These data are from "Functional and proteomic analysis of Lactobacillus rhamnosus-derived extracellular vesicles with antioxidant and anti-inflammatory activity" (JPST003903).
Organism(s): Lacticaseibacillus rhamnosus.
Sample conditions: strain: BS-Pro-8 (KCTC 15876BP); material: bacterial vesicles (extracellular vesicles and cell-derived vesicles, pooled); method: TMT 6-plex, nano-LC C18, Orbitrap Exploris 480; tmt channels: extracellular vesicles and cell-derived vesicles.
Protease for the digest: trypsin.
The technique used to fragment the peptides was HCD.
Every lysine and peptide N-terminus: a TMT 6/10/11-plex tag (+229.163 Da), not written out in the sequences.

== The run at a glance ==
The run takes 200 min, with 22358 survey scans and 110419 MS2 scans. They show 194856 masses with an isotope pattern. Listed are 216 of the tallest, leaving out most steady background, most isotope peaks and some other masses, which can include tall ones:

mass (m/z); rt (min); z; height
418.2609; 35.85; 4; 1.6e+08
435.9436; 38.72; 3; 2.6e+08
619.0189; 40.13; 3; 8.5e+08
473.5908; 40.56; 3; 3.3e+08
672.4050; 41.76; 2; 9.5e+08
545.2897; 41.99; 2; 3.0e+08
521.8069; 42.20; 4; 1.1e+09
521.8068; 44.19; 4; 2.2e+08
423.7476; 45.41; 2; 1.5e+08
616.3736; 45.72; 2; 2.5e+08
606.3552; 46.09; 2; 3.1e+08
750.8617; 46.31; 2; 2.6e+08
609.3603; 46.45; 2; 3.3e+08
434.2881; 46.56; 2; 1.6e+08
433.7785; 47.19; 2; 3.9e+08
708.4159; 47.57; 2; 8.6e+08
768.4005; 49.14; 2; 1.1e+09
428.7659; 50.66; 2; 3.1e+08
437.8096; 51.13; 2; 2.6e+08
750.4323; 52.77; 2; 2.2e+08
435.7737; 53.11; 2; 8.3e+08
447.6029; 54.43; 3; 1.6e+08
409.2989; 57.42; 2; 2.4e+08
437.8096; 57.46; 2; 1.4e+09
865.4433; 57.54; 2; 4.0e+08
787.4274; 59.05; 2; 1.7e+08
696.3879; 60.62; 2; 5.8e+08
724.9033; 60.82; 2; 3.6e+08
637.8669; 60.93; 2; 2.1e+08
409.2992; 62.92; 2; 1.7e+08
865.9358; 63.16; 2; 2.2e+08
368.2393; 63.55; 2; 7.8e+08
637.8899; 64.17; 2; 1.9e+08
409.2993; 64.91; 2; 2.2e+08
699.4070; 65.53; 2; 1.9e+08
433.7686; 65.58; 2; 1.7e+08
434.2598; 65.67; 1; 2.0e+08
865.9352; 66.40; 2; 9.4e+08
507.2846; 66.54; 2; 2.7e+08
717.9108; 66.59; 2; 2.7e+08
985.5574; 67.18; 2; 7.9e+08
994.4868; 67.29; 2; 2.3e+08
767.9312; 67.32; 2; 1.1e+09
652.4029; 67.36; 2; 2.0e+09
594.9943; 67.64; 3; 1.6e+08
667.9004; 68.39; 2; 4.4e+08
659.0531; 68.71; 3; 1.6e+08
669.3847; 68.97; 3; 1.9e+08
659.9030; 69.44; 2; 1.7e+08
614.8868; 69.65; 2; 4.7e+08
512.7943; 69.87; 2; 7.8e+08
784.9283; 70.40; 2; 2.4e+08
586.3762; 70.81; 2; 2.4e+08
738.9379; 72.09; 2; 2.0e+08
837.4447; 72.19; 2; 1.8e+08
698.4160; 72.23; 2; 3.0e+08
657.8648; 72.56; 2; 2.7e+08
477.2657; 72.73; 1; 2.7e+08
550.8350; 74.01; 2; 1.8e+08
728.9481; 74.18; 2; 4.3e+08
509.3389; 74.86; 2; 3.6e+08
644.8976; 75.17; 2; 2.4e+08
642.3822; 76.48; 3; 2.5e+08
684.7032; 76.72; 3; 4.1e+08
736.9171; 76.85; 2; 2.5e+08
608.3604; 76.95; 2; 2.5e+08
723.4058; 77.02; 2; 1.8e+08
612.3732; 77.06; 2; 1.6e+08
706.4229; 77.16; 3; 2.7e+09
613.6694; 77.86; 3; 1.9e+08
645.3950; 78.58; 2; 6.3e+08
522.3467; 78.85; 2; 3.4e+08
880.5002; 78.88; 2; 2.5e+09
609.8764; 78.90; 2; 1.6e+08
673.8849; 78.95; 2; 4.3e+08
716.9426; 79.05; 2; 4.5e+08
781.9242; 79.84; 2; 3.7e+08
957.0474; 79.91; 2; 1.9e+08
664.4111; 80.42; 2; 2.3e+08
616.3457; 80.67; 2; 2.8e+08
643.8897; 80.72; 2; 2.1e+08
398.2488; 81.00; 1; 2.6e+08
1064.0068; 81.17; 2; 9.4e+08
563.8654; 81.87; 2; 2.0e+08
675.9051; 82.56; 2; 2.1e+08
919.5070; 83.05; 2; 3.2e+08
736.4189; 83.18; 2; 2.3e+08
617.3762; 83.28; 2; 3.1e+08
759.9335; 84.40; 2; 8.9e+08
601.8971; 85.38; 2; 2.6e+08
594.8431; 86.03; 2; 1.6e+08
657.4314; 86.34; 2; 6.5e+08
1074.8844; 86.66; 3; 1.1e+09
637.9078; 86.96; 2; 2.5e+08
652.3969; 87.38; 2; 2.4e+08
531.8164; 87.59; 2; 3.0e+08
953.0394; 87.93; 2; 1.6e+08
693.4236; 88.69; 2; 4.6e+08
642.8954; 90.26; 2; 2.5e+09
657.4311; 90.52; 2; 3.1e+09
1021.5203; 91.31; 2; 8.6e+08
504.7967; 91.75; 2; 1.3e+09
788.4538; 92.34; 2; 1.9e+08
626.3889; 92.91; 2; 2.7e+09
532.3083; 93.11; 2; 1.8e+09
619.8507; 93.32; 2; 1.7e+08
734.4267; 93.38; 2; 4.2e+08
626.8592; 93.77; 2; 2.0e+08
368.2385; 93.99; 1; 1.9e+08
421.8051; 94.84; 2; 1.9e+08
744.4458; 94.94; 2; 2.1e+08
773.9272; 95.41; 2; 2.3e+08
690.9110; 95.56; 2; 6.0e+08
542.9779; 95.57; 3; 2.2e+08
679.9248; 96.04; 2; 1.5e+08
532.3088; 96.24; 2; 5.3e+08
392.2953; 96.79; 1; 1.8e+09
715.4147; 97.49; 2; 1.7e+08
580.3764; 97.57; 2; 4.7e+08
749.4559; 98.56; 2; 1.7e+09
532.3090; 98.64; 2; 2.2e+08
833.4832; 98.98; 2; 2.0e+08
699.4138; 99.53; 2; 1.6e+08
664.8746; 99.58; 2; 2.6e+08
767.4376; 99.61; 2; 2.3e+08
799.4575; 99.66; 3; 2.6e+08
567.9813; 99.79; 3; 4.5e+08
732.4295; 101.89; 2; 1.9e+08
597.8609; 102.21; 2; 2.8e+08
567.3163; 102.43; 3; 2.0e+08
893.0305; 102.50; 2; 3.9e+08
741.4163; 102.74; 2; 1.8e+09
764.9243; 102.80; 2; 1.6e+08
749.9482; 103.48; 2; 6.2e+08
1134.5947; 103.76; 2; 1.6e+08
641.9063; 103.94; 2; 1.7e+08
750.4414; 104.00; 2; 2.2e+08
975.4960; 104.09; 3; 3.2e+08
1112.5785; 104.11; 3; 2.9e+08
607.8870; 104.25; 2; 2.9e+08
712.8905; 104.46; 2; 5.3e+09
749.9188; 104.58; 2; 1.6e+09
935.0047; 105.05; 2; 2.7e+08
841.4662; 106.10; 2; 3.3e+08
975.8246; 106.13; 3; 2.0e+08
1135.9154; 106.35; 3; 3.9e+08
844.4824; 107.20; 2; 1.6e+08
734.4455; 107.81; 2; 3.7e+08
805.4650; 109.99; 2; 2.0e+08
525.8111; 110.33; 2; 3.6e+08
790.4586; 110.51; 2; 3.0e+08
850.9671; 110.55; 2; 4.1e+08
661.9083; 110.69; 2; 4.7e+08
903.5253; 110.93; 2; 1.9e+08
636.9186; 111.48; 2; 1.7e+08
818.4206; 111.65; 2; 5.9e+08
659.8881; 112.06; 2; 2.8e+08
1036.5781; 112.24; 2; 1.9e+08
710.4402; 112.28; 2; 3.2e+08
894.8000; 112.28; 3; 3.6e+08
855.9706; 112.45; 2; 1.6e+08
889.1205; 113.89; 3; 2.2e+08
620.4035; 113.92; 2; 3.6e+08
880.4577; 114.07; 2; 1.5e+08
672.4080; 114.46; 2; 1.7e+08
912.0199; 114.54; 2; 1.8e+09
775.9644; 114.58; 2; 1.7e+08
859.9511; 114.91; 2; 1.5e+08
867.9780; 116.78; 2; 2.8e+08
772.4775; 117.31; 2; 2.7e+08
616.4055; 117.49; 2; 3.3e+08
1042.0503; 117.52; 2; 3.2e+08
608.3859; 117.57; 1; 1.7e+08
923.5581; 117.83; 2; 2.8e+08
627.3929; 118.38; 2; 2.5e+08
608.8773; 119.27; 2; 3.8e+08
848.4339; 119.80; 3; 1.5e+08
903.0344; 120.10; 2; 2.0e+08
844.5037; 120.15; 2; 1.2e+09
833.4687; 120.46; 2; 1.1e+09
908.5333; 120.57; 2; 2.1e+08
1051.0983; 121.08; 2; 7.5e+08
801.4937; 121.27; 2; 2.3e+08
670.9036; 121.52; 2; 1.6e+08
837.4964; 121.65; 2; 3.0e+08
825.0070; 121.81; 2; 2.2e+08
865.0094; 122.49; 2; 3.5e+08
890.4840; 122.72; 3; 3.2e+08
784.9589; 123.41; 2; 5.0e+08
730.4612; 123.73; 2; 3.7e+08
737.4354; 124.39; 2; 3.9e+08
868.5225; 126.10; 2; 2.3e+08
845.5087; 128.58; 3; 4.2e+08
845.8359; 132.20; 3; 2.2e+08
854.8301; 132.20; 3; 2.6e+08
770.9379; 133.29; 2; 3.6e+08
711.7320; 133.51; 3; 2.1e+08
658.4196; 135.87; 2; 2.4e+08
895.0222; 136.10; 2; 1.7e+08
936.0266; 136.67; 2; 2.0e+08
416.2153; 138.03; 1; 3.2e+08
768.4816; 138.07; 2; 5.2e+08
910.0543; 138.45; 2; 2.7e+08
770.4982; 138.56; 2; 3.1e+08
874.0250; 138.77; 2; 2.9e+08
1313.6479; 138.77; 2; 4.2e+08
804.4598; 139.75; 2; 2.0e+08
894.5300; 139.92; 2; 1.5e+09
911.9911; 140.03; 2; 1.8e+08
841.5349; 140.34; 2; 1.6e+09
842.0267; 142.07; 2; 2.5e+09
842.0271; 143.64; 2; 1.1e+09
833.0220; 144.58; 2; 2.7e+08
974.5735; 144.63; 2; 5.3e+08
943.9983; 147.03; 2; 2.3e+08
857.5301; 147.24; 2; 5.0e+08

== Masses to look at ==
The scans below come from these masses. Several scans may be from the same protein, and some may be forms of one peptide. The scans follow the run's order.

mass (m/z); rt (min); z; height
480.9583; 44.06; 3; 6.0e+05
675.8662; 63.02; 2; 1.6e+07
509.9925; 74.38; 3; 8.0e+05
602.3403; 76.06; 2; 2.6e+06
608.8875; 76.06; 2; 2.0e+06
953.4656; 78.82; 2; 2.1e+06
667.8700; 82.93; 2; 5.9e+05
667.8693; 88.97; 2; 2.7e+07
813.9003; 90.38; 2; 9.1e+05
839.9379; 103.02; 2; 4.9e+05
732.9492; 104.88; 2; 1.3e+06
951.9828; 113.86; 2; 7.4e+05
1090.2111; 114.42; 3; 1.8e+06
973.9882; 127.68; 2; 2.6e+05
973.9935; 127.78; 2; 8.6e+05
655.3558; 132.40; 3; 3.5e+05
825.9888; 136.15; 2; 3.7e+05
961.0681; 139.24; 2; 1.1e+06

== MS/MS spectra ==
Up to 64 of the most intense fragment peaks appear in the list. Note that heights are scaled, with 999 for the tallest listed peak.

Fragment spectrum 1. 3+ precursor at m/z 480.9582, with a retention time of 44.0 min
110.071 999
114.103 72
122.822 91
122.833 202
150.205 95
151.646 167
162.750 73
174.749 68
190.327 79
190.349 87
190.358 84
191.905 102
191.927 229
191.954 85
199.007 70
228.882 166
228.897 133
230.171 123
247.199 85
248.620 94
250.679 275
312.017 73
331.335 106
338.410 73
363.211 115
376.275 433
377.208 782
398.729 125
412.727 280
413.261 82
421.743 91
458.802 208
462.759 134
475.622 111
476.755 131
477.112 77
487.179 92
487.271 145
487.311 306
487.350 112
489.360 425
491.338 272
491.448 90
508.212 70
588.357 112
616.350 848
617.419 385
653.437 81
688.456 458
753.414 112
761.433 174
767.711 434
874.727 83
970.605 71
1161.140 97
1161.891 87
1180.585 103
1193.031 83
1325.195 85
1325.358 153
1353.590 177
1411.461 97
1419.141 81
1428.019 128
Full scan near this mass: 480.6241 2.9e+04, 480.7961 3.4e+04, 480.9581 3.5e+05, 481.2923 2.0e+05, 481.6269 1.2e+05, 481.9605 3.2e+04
Top candidate: SGIEHAQLK
P(correct): 95%
From: Glycosyltransferase (E6L36_12385, A0A508YQU1)
Explained peaks: imm(H) 110.071 | tag ion 230.171 | y(1) 376.275 | b(5)²⁺ 377.208 | b(6)²⁺ 412.727 | y(5)²⁺ 413.261 | b(7)²⁺ 476.755 | b(3) 487.311 | y(2) 489.360 | a(4) 588.357 | b(4) 616.350 | y(3) 617.419 | y(4) 688.456 | b(5) 753.414

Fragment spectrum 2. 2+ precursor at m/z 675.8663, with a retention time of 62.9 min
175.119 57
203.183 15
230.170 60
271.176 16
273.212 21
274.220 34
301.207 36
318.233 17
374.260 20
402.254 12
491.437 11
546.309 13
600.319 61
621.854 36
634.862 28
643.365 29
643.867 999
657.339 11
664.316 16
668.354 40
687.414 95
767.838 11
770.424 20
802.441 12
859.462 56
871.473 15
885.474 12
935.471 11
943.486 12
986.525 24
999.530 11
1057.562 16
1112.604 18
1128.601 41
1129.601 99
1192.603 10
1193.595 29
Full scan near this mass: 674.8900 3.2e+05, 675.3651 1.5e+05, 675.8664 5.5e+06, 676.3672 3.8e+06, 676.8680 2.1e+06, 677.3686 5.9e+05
Top candidate: ATM[+15.9949]DGLTQLR
P(correct): 90%
From: Small ribosomal subunit protein uS5 (rpsE, A0A2A5L336)
Explained peaks: y(1) 175.119 | tag ion 230.170 | y(2)-NH3 271.176 | a(1) 273.212 | b(1) 301.207 | a(2) 374.260 | b(2) 402.254 | b(4)-CH4SO 600.319 | precursor-CH4SO²⁺ 643.867 | b(5)-CH4SO 657.339 | b(4) 664.316 | y(6) 687.414 | b(6)-CH4SO 770.424 | y(7) 802.441 | b(7)-CH4SO 871.473 | y(8)-CH4SO 885.474 | b(7) 935.471 | y(9)-CH4SO 986.525 | b(8)-CH4SO 999.530

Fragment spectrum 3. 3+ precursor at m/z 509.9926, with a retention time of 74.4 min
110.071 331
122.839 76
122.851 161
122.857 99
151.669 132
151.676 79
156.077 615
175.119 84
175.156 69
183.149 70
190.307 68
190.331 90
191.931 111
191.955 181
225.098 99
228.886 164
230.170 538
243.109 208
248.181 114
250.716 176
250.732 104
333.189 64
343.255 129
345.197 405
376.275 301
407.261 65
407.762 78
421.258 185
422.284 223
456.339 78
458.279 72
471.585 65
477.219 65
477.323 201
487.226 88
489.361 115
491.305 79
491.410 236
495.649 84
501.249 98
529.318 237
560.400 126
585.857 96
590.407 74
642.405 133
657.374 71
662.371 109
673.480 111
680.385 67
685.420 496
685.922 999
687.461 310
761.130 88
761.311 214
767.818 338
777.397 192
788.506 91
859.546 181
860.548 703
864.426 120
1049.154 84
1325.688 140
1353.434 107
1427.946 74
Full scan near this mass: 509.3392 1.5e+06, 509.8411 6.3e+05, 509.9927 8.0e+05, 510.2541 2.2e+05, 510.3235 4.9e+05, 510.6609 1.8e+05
Top candidate: LLNDRPITK
P(correct): 99%
From: Beta-carotene 15,15'-monooxygenase (HWN39_02940, A0A7Y7QE56)
Explained peaks: tag ion 230.170 | b(1) 343.255 | y(1) 376.275 | b(5)²⁺ 421.258 | y(5)²⁺ 422.284 | b(2) 456.339 | y(2) 477.323 | y(3) 590.407 | y(4) 687.461

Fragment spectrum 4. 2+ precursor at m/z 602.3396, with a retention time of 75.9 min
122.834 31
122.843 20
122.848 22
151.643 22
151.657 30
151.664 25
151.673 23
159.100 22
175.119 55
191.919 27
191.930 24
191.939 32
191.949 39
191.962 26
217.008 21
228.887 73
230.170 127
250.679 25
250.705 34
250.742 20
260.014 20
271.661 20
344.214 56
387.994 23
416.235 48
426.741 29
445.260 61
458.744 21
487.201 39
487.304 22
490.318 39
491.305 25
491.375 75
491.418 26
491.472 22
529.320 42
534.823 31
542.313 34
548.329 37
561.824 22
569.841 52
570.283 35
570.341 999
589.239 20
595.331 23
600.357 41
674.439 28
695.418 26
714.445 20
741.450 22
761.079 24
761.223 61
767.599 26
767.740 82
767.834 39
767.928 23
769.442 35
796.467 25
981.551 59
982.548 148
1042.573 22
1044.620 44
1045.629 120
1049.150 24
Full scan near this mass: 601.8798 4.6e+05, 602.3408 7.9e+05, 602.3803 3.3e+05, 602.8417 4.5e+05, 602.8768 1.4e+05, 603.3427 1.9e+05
Top candidate: NTPINM[+15.9949]IR
P(correct): 90%
From: Small ribosomal subunit protein uS5 (rpsE, A0A2A5L336)
Explained peaks: y(1) 175.119 | tag ion 230.170 | b(1) 344.214 | b(2) 445.260 | b(3) 542.313 | precursor-CH4SO²⁺ 570.341 | y(6)-CH4SO 695.418 | a(5) 741.450 | b(5) 769.442 | y(7)-CH4SO 796.467

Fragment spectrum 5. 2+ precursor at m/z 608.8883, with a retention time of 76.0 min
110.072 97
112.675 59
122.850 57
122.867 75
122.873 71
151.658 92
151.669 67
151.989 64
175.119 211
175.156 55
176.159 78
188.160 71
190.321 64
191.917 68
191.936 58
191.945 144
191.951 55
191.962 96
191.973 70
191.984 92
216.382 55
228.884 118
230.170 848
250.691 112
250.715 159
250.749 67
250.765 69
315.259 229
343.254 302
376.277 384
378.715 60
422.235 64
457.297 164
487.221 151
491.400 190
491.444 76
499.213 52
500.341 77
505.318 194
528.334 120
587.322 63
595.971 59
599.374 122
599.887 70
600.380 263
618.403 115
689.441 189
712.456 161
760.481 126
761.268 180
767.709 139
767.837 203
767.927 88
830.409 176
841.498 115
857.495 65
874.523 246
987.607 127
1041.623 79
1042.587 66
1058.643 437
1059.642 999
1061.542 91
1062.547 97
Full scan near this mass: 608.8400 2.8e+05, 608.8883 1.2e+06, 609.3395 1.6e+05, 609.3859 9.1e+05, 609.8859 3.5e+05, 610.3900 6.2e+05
Top candidate: INAAIEK
P(correct): 99%
From: Glycosyltransferase (E6L36_12385, A0A508YQU1)
Explained peaks: tag ion 230.170 | a(1) 315.259 | b(1) 343.254 | y(1) 376.277 | b(2) 457.297 | a(3) 500.341 | y(2) 505.318 | b(3) 528.334 | b(4) 599.374 | precursor-H2O²⁺ 599.887 | precursor-NH3²⁺ 600.380 | y(3) 618.403 | y(4) 689.441 | b(5) 712.456 | y(5) 760.481 | b(6) 841.498 | y(6)-NH3 857.495 | y(6) 874.523

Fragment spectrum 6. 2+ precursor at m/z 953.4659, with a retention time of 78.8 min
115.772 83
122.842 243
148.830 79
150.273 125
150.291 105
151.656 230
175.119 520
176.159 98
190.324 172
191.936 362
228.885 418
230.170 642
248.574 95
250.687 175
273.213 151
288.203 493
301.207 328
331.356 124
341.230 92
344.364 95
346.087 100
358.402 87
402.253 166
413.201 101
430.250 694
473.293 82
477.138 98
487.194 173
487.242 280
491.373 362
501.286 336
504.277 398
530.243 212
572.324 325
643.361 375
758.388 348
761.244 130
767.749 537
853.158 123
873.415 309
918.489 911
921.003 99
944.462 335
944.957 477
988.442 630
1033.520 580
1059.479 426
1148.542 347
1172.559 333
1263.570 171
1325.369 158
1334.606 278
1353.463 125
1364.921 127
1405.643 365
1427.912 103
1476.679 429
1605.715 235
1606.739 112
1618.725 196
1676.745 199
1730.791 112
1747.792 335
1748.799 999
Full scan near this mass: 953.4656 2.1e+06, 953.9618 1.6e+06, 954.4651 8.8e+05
Top candidate: AEAAADDDAITESELR
P(correct): 99%
From: Beta-carotene 15,15'-monooxygenase (HWN39_02940, A0A7Y7QE56)
Explained peaks: y(1) 175.119 | tag ion 230.170 | a(1) 273.213 | y(2) 288.203 | b(1) 301.207 | DDD internal 346.087 | a(2) 402.253 | b(2) 430.250 | a(3) 473.293 | b(3) 501.286 | y(4) 504.277 | b(4) 572.324 | b(5) 643.361 | b(6) 758.388 | b(7) 873.415 | y(8) 918.489 | precursor-H2O²⁺ 944.462 | precursor-NH3²⁺ 944.957 | b(8) 988.442 | y(9) 1033.520 | b(9) 1059.479 | y(10) 1148.542 | b(10) 1172.559 | y(11) 1263.570 | y(12) 1334.606 | y(13) 1405.643 | y(14) 1476.679 | y(15) 1605.715 | b(14) 1618.725

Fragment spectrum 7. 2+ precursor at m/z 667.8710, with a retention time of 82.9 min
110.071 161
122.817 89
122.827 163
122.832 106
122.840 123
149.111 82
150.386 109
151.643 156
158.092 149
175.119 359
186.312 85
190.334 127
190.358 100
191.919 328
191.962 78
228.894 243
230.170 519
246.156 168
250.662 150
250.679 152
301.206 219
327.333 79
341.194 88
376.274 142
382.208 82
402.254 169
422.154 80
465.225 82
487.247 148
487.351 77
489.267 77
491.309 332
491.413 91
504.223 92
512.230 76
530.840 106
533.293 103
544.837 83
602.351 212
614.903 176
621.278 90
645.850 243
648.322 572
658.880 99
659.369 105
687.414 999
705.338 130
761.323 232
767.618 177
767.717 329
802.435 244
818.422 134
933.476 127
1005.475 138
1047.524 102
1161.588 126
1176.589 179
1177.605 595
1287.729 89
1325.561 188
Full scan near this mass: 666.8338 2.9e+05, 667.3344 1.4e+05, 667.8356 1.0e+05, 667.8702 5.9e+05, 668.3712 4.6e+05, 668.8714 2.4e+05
Against scan 2, the neutral mass is about 15.99 Da lighter. The peaks in common include scan 2's b(1), b(2), y(1), y(6) and y(7). Shifted by that mass: that scan's b(4) to 648.322.
Top candidate: ATMDGLTQLR
P(correct): 99%
From: Small ribosomal subunit protein uS5 (rpsE, A0A2A5L336)
Explained peaks: y(1)-NH3 158.092 | y(1) 175.119 | tag ion 230.170 | b(1) 301.206 | b(2) 402.254 | b(3) 533.293 | b(4) 648.322 | y(6) 687.414 | b(5) 705.338 | y(7) 802.435 | b(6) 818.422 | y(8) 933.476 | b(8) 1047.524

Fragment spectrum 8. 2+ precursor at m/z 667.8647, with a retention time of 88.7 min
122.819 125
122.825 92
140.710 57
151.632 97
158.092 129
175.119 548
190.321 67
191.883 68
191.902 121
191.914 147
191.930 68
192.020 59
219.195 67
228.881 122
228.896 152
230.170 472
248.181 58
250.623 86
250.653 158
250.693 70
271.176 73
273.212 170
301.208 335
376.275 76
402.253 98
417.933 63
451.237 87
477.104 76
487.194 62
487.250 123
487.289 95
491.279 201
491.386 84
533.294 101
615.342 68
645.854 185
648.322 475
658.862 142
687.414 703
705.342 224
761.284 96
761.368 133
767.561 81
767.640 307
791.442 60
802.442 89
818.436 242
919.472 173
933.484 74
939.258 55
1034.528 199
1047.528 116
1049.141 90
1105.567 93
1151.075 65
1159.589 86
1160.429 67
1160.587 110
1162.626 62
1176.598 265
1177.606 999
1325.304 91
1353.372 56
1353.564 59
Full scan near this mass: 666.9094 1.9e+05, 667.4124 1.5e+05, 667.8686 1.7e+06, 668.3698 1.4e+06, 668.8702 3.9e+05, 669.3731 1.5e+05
The same precursor as scan 7, but 6 min later. Recurring here: that scan's b(4), b(5), b(6), b(8), y(1), y(6), y(7) and y(8).
Top candidate: ATMDGLTQLR
P(correct): 90%
From: Small ribosomal subunit protein uS5 (rpsE, A0A2A5L336)
Explained peaks: y(1)-NH3 158.092 | y(1) 175.119 | tag ion 230.170 | y(2)-NH3 271.176 | a(1) 273.212 | b(1) 301.208 | b(2) 402.253 | b(3) 533.294 | b(4) 648.322 | precursor-H2O²⁺ 658.862 | y(6) 687.414 | b(5) 705.342 | y(7) 802.442 | b(6) 818.436 | b(7) 919.472 | y(8) 933.484 | y(9) 1034.528 | b(8) 1047.528

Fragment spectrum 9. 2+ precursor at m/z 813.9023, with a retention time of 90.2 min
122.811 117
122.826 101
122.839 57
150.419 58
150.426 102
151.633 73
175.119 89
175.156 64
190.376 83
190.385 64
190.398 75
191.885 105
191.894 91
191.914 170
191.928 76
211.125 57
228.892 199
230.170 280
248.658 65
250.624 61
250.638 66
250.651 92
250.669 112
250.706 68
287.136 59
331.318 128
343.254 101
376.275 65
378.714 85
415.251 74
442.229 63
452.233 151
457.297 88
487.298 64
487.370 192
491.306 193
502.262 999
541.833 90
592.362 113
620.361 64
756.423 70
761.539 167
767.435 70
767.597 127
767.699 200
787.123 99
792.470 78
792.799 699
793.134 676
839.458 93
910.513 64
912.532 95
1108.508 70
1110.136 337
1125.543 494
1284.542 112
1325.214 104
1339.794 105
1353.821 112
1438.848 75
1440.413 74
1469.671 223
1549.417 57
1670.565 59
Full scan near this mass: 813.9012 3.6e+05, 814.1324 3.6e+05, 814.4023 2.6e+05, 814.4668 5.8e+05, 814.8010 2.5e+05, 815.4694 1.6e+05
Top candidate: INYFENDPTER
P(correct): 99%
From: Glycosyltransferase (E6L36_12385, A0A508YQU1)
Explained peaks: y(1) 175.119 | tag ion 230.170 | y(2)-NH3 287.136 | b(1) 343.254 | b(2) 457.297 | y(4) 502.262 | a(3) 592.362 | b(3) 620.361 | b(4) 767.435 | b(7)-NH3 1108.508 | b(7) 1125.543 | y(10) 1284.542

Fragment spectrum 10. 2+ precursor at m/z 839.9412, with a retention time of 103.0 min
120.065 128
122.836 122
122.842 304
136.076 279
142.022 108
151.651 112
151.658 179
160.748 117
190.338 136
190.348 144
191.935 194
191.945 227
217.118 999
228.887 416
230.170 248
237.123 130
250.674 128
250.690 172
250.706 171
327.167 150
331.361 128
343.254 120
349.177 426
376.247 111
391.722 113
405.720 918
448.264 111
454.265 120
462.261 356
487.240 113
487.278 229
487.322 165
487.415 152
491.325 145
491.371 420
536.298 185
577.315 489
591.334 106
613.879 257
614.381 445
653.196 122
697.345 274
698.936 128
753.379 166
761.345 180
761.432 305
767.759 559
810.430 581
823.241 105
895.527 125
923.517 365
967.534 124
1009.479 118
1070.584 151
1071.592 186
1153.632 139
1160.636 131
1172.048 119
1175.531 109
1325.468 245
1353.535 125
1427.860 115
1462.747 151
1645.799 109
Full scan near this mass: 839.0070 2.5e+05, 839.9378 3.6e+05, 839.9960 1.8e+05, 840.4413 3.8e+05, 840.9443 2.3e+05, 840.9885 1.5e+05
Top candidate: SHNELIFTYQPT
P(correct): 99%
From: MucBP domain-containing protein (CYJ91_00015, A0AAP8LWF6)
Explained peaks: y(1) 120.065 | imm(Y) 136.076 | y(2) 217.118 | tag ion 230.170 | y(3)-H2O 327.167 | b(2) 454.265 | b(6)²⁺ 462.261 | b(8)-H2O²⁺ 577.315 | b(4) 697.345 | b(5) 810.430 | b(6) 923.517 | b(7) 1070.584 | b(7) isotope 1071.592 | b(10) 1462.747

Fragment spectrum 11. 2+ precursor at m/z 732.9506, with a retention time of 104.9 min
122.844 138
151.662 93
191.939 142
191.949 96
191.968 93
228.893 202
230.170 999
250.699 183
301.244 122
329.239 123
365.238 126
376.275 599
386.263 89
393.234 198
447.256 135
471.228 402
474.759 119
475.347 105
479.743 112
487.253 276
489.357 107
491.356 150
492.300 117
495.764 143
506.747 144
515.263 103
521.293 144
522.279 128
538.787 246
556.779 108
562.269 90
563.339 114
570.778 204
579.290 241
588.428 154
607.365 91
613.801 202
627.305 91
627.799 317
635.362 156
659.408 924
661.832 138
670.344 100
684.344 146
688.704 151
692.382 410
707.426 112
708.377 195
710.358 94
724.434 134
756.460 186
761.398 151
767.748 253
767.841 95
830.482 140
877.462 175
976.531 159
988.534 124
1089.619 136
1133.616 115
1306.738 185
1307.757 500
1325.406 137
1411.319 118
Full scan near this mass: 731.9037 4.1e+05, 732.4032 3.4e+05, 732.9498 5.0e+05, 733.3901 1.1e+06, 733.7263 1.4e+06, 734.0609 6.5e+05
Top candidate: YQLQDVIK
P(correct): 70%
Other candidates: other [30%]
From: a variant or close relative of Glycosyltransferase (E6L36_12385, A0A508YQU1), if the peptide is right
Explained peaks: tag ion 230.170 | a(1) 365.238 | y(1) 376.275 | b(1) 393.234 | y(2) 489.357 | b(2) 521.293 | y(3) 588.428 | precursor-NH3²⁺ 724.434 | b(5) 877.462 | b(6) 976.531 | b(7) 1089.619

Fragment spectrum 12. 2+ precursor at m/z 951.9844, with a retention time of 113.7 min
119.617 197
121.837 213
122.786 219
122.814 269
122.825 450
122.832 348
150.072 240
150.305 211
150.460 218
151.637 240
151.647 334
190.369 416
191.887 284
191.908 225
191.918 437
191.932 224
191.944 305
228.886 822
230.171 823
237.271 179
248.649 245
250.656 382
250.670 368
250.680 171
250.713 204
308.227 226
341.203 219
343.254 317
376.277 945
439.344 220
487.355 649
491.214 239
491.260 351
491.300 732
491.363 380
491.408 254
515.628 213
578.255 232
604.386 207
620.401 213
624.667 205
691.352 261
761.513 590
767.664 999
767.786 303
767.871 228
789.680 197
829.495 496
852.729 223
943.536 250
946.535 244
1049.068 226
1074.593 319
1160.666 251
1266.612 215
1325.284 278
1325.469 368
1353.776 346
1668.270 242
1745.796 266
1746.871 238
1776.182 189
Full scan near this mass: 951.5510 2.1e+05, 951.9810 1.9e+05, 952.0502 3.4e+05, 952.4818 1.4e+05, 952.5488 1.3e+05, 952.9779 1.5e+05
Top candidate: no reliable match

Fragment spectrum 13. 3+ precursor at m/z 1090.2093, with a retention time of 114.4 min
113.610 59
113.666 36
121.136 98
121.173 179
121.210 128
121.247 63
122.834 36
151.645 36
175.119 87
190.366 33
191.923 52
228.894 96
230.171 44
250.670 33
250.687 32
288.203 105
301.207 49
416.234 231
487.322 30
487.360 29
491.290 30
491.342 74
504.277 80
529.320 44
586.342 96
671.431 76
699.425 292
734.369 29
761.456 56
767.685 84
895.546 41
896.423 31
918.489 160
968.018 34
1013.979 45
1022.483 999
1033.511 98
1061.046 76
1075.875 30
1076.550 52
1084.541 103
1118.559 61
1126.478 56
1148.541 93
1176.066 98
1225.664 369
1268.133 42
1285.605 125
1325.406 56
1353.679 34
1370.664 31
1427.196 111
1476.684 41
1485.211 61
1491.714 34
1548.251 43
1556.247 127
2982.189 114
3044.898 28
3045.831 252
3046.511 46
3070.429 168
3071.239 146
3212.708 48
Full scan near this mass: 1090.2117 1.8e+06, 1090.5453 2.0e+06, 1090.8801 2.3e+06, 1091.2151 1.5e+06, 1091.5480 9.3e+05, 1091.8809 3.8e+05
Relative to scan 6, the neutral mass is about 1362.69 Da heavier. The peaks in common include scan 6's b(1), y(1), y(2), y(4), y(8), y(9), y(10) and y(14).
Top candidate: ADLGLPVQSDPNRAEAAADDDAITESELR
P(correct): 99%
From: Beta-carotene 15,15'-monooxygenase (HWN39_02940, A0A7Y7QE56)
Explained peaks: y(1) 175.119 | tag ion 230.171 | y(2) 288.203 | b(1) 301.207 | b(2) 416.234 | y(4) 504.277 | b(3) 529.320 | b(4) 586.342 | a(5) 671.431 | b(5) 699.425 | y(6) 734.369 | b(7) 895.546 | y(8) 918.489 | b(17)²⁺ 968.018 | y(19)-NH3²⁺ 1013.979 | y(19)²⁺ 1022.483 | y(9) 1033.511 | b(19)²⁺ 1061.046 | precursor-NH3³⁺ 1084.541 | b(20)²⁺ 1118.559 | y(10) 1148.541 | b(21)²⁺ 1176.066 | b(10) 1225.664 | b(23)²⁺ 1268.133 | y(24)²⁺ 1285.605 | y(26)²⁺ 1370.664 | y(27)²⁺ 1427.196 | y(14) 1476.684

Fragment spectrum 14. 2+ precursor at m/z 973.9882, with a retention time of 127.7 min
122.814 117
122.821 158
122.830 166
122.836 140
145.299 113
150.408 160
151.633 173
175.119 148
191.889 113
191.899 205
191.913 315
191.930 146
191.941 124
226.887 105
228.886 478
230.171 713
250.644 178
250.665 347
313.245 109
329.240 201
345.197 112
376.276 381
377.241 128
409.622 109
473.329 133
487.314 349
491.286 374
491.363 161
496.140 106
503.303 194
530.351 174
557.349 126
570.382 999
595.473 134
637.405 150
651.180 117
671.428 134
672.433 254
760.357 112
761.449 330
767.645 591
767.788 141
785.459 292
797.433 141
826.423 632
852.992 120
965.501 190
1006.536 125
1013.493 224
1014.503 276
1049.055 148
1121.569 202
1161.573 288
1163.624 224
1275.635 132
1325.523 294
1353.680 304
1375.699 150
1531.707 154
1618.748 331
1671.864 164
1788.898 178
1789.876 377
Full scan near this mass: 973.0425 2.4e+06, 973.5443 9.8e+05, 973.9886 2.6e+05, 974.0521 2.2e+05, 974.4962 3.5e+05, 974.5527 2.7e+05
Top candidate: VSSVEQFDGFGNLYR
P(correct): 90%
From: Glycosyltransferase (E6L36_12385, A0A508YQU1)
Explained peaks: y(1) 175.119 | tag ion 230.171 | b(1) 329.240 | b(3) 503.303 | y(7) 826.423 | b(7) 1006.536 | b(8) 1121.569 | b(9)-NH3 1161.573 | y(13) 1531.707 | y(14) 1618.748

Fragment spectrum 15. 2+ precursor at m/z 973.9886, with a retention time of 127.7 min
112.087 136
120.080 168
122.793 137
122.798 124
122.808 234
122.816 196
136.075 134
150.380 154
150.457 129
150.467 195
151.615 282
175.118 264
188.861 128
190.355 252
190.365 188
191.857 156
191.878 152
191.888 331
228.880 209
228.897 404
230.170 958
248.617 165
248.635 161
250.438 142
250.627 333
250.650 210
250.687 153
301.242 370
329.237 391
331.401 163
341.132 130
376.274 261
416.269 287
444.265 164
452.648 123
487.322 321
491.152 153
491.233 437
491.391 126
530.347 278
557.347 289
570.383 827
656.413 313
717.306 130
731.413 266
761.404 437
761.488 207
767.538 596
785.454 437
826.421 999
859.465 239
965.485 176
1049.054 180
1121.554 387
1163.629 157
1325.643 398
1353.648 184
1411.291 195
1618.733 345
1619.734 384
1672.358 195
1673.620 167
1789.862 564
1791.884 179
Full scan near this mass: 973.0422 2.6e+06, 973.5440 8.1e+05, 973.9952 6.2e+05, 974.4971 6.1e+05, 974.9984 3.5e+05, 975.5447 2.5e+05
Same precursor as scan 14 and at about the same time. Recurring here: that scan's b(1), b(8), y(1), y(7) and y(14).
Top candidate: VSSVEQFDGFGNLYR
P(correct): 90%
From: Glycosyltransferase (E6L36_12385, A0A508YQU1)
Explained peaks: imm(R-NH3) 112.087 | imm(F) 120.080 | imm(Y) 136.075 | y(1) 175.118 | tag ion 230.170 | a(1) 301.242 | b(1) 329.237 | b(2) 416.269 | b(5) 731.413 | y(7) 826.421 | b(6) 859.465 | precursor-NH3²⁺ 965.485 | b(8) 1121.554 | b(10) 1325.643 | y(14) 1618.733 | y(14) isotope 1619.734

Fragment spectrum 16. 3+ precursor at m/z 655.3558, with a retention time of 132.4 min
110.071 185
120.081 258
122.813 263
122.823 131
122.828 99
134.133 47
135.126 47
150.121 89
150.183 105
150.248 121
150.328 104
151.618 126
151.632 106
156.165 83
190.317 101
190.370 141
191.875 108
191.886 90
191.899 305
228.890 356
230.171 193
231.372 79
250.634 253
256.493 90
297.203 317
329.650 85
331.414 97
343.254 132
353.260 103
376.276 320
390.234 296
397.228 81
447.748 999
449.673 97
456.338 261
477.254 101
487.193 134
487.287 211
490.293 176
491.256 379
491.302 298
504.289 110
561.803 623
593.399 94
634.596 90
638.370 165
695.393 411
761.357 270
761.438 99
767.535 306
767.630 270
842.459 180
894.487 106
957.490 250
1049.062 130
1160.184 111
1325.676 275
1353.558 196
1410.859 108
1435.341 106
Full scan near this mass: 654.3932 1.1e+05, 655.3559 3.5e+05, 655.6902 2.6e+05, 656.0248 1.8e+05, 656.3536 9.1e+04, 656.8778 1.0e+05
Top candidate: ILHADDIDFGFDK
P(correct): 99%
From: Glycosyltransferase (E6L36_12385, A0A508YQU1)
Explained peaks: imm(H) 110.071 | imm(F) 120.081 | tag ion 230.171 | b(3)²⁺ 297.203 | b(1) 343.254 | y(1) 376.276 | b(5)²⁺ 390.234 | b(6)²⁺ 447.748 | b(2) 456.338 | y(2) 491.302 | b(7)²⁺ 504.289 | b(8)²⁺ 561.803 | b(3) 593.399 | y(3) 638.370 | y(4) 695.393 | y(5) 842.459 | b(6) 894.487 | y(6) 957.490

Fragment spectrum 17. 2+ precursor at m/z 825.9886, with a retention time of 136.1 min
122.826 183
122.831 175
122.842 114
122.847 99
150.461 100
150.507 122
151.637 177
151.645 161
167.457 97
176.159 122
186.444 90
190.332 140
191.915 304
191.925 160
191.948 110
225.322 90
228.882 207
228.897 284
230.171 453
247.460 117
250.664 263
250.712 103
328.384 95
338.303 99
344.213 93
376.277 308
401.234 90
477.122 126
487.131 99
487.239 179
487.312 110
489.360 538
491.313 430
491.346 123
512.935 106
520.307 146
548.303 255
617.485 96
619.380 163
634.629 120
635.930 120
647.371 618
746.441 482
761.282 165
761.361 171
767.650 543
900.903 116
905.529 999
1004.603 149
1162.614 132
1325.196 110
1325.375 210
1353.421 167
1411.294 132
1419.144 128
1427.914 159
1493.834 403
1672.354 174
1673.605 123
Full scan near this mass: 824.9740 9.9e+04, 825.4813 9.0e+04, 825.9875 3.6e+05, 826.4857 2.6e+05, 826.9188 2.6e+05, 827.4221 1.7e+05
Top candidate: NGFVVPFGDIK
P(correct): 99%
From: Glycosyltransferase (E6L36_12385, A0A508YQU1)
Explained peaks: tag ion 230.171 | b(1) 344.213 | y(1) 376.277 | b(2) 401.234 | y(2) 489.360 | a(3) 520.307 | b(3) 548.303 | a(4) 619.380 | b(4) 647.371 | b(5) 746.441 | y(6) 905.529 | y(7) 1004.603 | b(9) 1162.614

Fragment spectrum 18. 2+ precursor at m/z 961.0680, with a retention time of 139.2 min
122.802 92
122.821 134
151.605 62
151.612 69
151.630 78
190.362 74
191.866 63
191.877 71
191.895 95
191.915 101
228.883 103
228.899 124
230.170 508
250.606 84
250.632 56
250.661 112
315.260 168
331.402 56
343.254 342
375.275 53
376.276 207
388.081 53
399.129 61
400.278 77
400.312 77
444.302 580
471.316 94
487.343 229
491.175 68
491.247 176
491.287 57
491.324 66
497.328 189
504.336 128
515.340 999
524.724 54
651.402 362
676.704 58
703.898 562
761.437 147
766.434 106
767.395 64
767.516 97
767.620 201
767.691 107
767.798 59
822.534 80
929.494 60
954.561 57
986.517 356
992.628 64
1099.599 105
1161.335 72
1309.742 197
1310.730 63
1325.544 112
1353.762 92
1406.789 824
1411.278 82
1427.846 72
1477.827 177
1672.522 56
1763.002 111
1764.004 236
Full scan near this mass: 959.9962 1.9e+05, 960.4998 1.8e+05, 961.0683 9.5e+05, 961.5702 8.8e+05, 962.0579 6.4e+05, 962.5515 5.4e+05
Top candidate: LTAPPLIGYDFQK
P(correct): 99%
From: MucBP domain-containing protein (CYJ91_00015, A0AAP8LWF6)
Explained peaks: tag ion 230.170 | a(1) 315.260 | b(1) 343.254 | y(1) 376.276 | b(2) 444.302 | a(3) 487.343 | b(3)-H2O 497.328 | y(2) 504.336 | b(3) 515.340 | y(3) 651.402 | y(10)²⁺ 703.898 | y(4) 766.434 | b(6) 822.534 | y(5) 929.494 | y(6) 986.517 | b(8) 992.628 | y(7) 1099.599 | y(9) 1309.742 | y(10) 1406.789 | y(11) 1477.827

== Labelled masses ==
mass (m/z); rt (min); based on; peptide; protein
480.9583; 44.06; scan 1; SGIEHAQLK; Glycosyltransferase (A0A508YQU1)
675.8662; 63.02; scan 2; ATM[+15.9949]DGLTQLR; rpsE
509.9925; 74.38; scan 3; LLNDRPITK; Beta-carotene 15,15'-monooxygenase (A0A7Y7QE56)
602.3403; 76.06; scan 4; NTPINM[+15.9949]IR; rpsE
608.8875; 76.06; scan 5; INAAIEK; Glycosyltransferase (A0A508YQU1)
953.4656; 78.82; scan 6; AEAAADDDAITESELR; Beta-carotene 15,15'-monooxygenase (A0A7Y7QE56)
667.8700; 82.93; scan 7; ATMDGLTQLR; rpsE
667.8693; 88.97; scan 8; ATMDGLTQLR; rpsE
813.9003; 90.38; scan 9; INYFENDPTER; Glycosyltransferase (A0A508YQU1)
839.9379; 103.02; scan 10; SHNELIFTYQPT; MucBP domain-containing protein (A0AAP8LWF6)
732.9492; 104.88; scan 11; YQLQDVIK (uncertain); a variant or close relative of Glycosyltransferase (A0A508YQU1), if the peptide is right
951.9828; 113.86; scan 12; unknown; -
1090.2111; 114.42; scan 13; ADLGLPVQSDPNRAEAAADDDAITESELR; Beta-carotene 15,15'-monooxygenase (A0A7Y7QE56)
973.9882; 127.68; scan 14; VSSVEQFDGFGNLYR; Glycosyltransferase (A0A508YQU1)
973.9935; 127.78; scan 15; VSSVEQFDGFGNLYR; Glycosyltransferase (A0A508YQU1)
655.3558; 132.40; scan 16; ILHADDIDFGFDK; Glycosyltransferase (A0A508YQU1)
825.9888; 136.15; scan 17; NGFVVPFGDIK; Glycosyltransferase (A0A508YQU1)
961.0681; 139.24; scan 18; LTAPPLIGYDFQK; MucBP domain-containing protein (A0AAP8LWF6)

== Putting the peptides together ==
- Scans 1, 5, 9, 14, 15, 16 and 17: 6 peptides of Glycosyltransferase (E6L36_12385, A0A508YQU1). These scans cover residues 14-22, 76-88, 112-137, 385-391 and 458-468 of its 537 residues. Scan 11 may belong here too.
- Scans 2, 4, 7 and 8: 2 peptides of Small ribosomal subunit protein uS5 (rpsE, A0A2A5L336). These scans cover residues 132-149 of its 167 residues.
- Scans 3, 6 and 13: 3 peptides of Beta-carotene 15,15'-monooxygenase (HWN39_02940, A0A7Y7QE56). These scans cover residues 65-93 and 160-168 of its 335 residues.
- Scans 10 and 18: 2 peptides of MucBP domain-containing protein (CYJ91_00015, A0AAP8LWF6). These scans cover residues 45-57 and 162-173 of its 173 residues.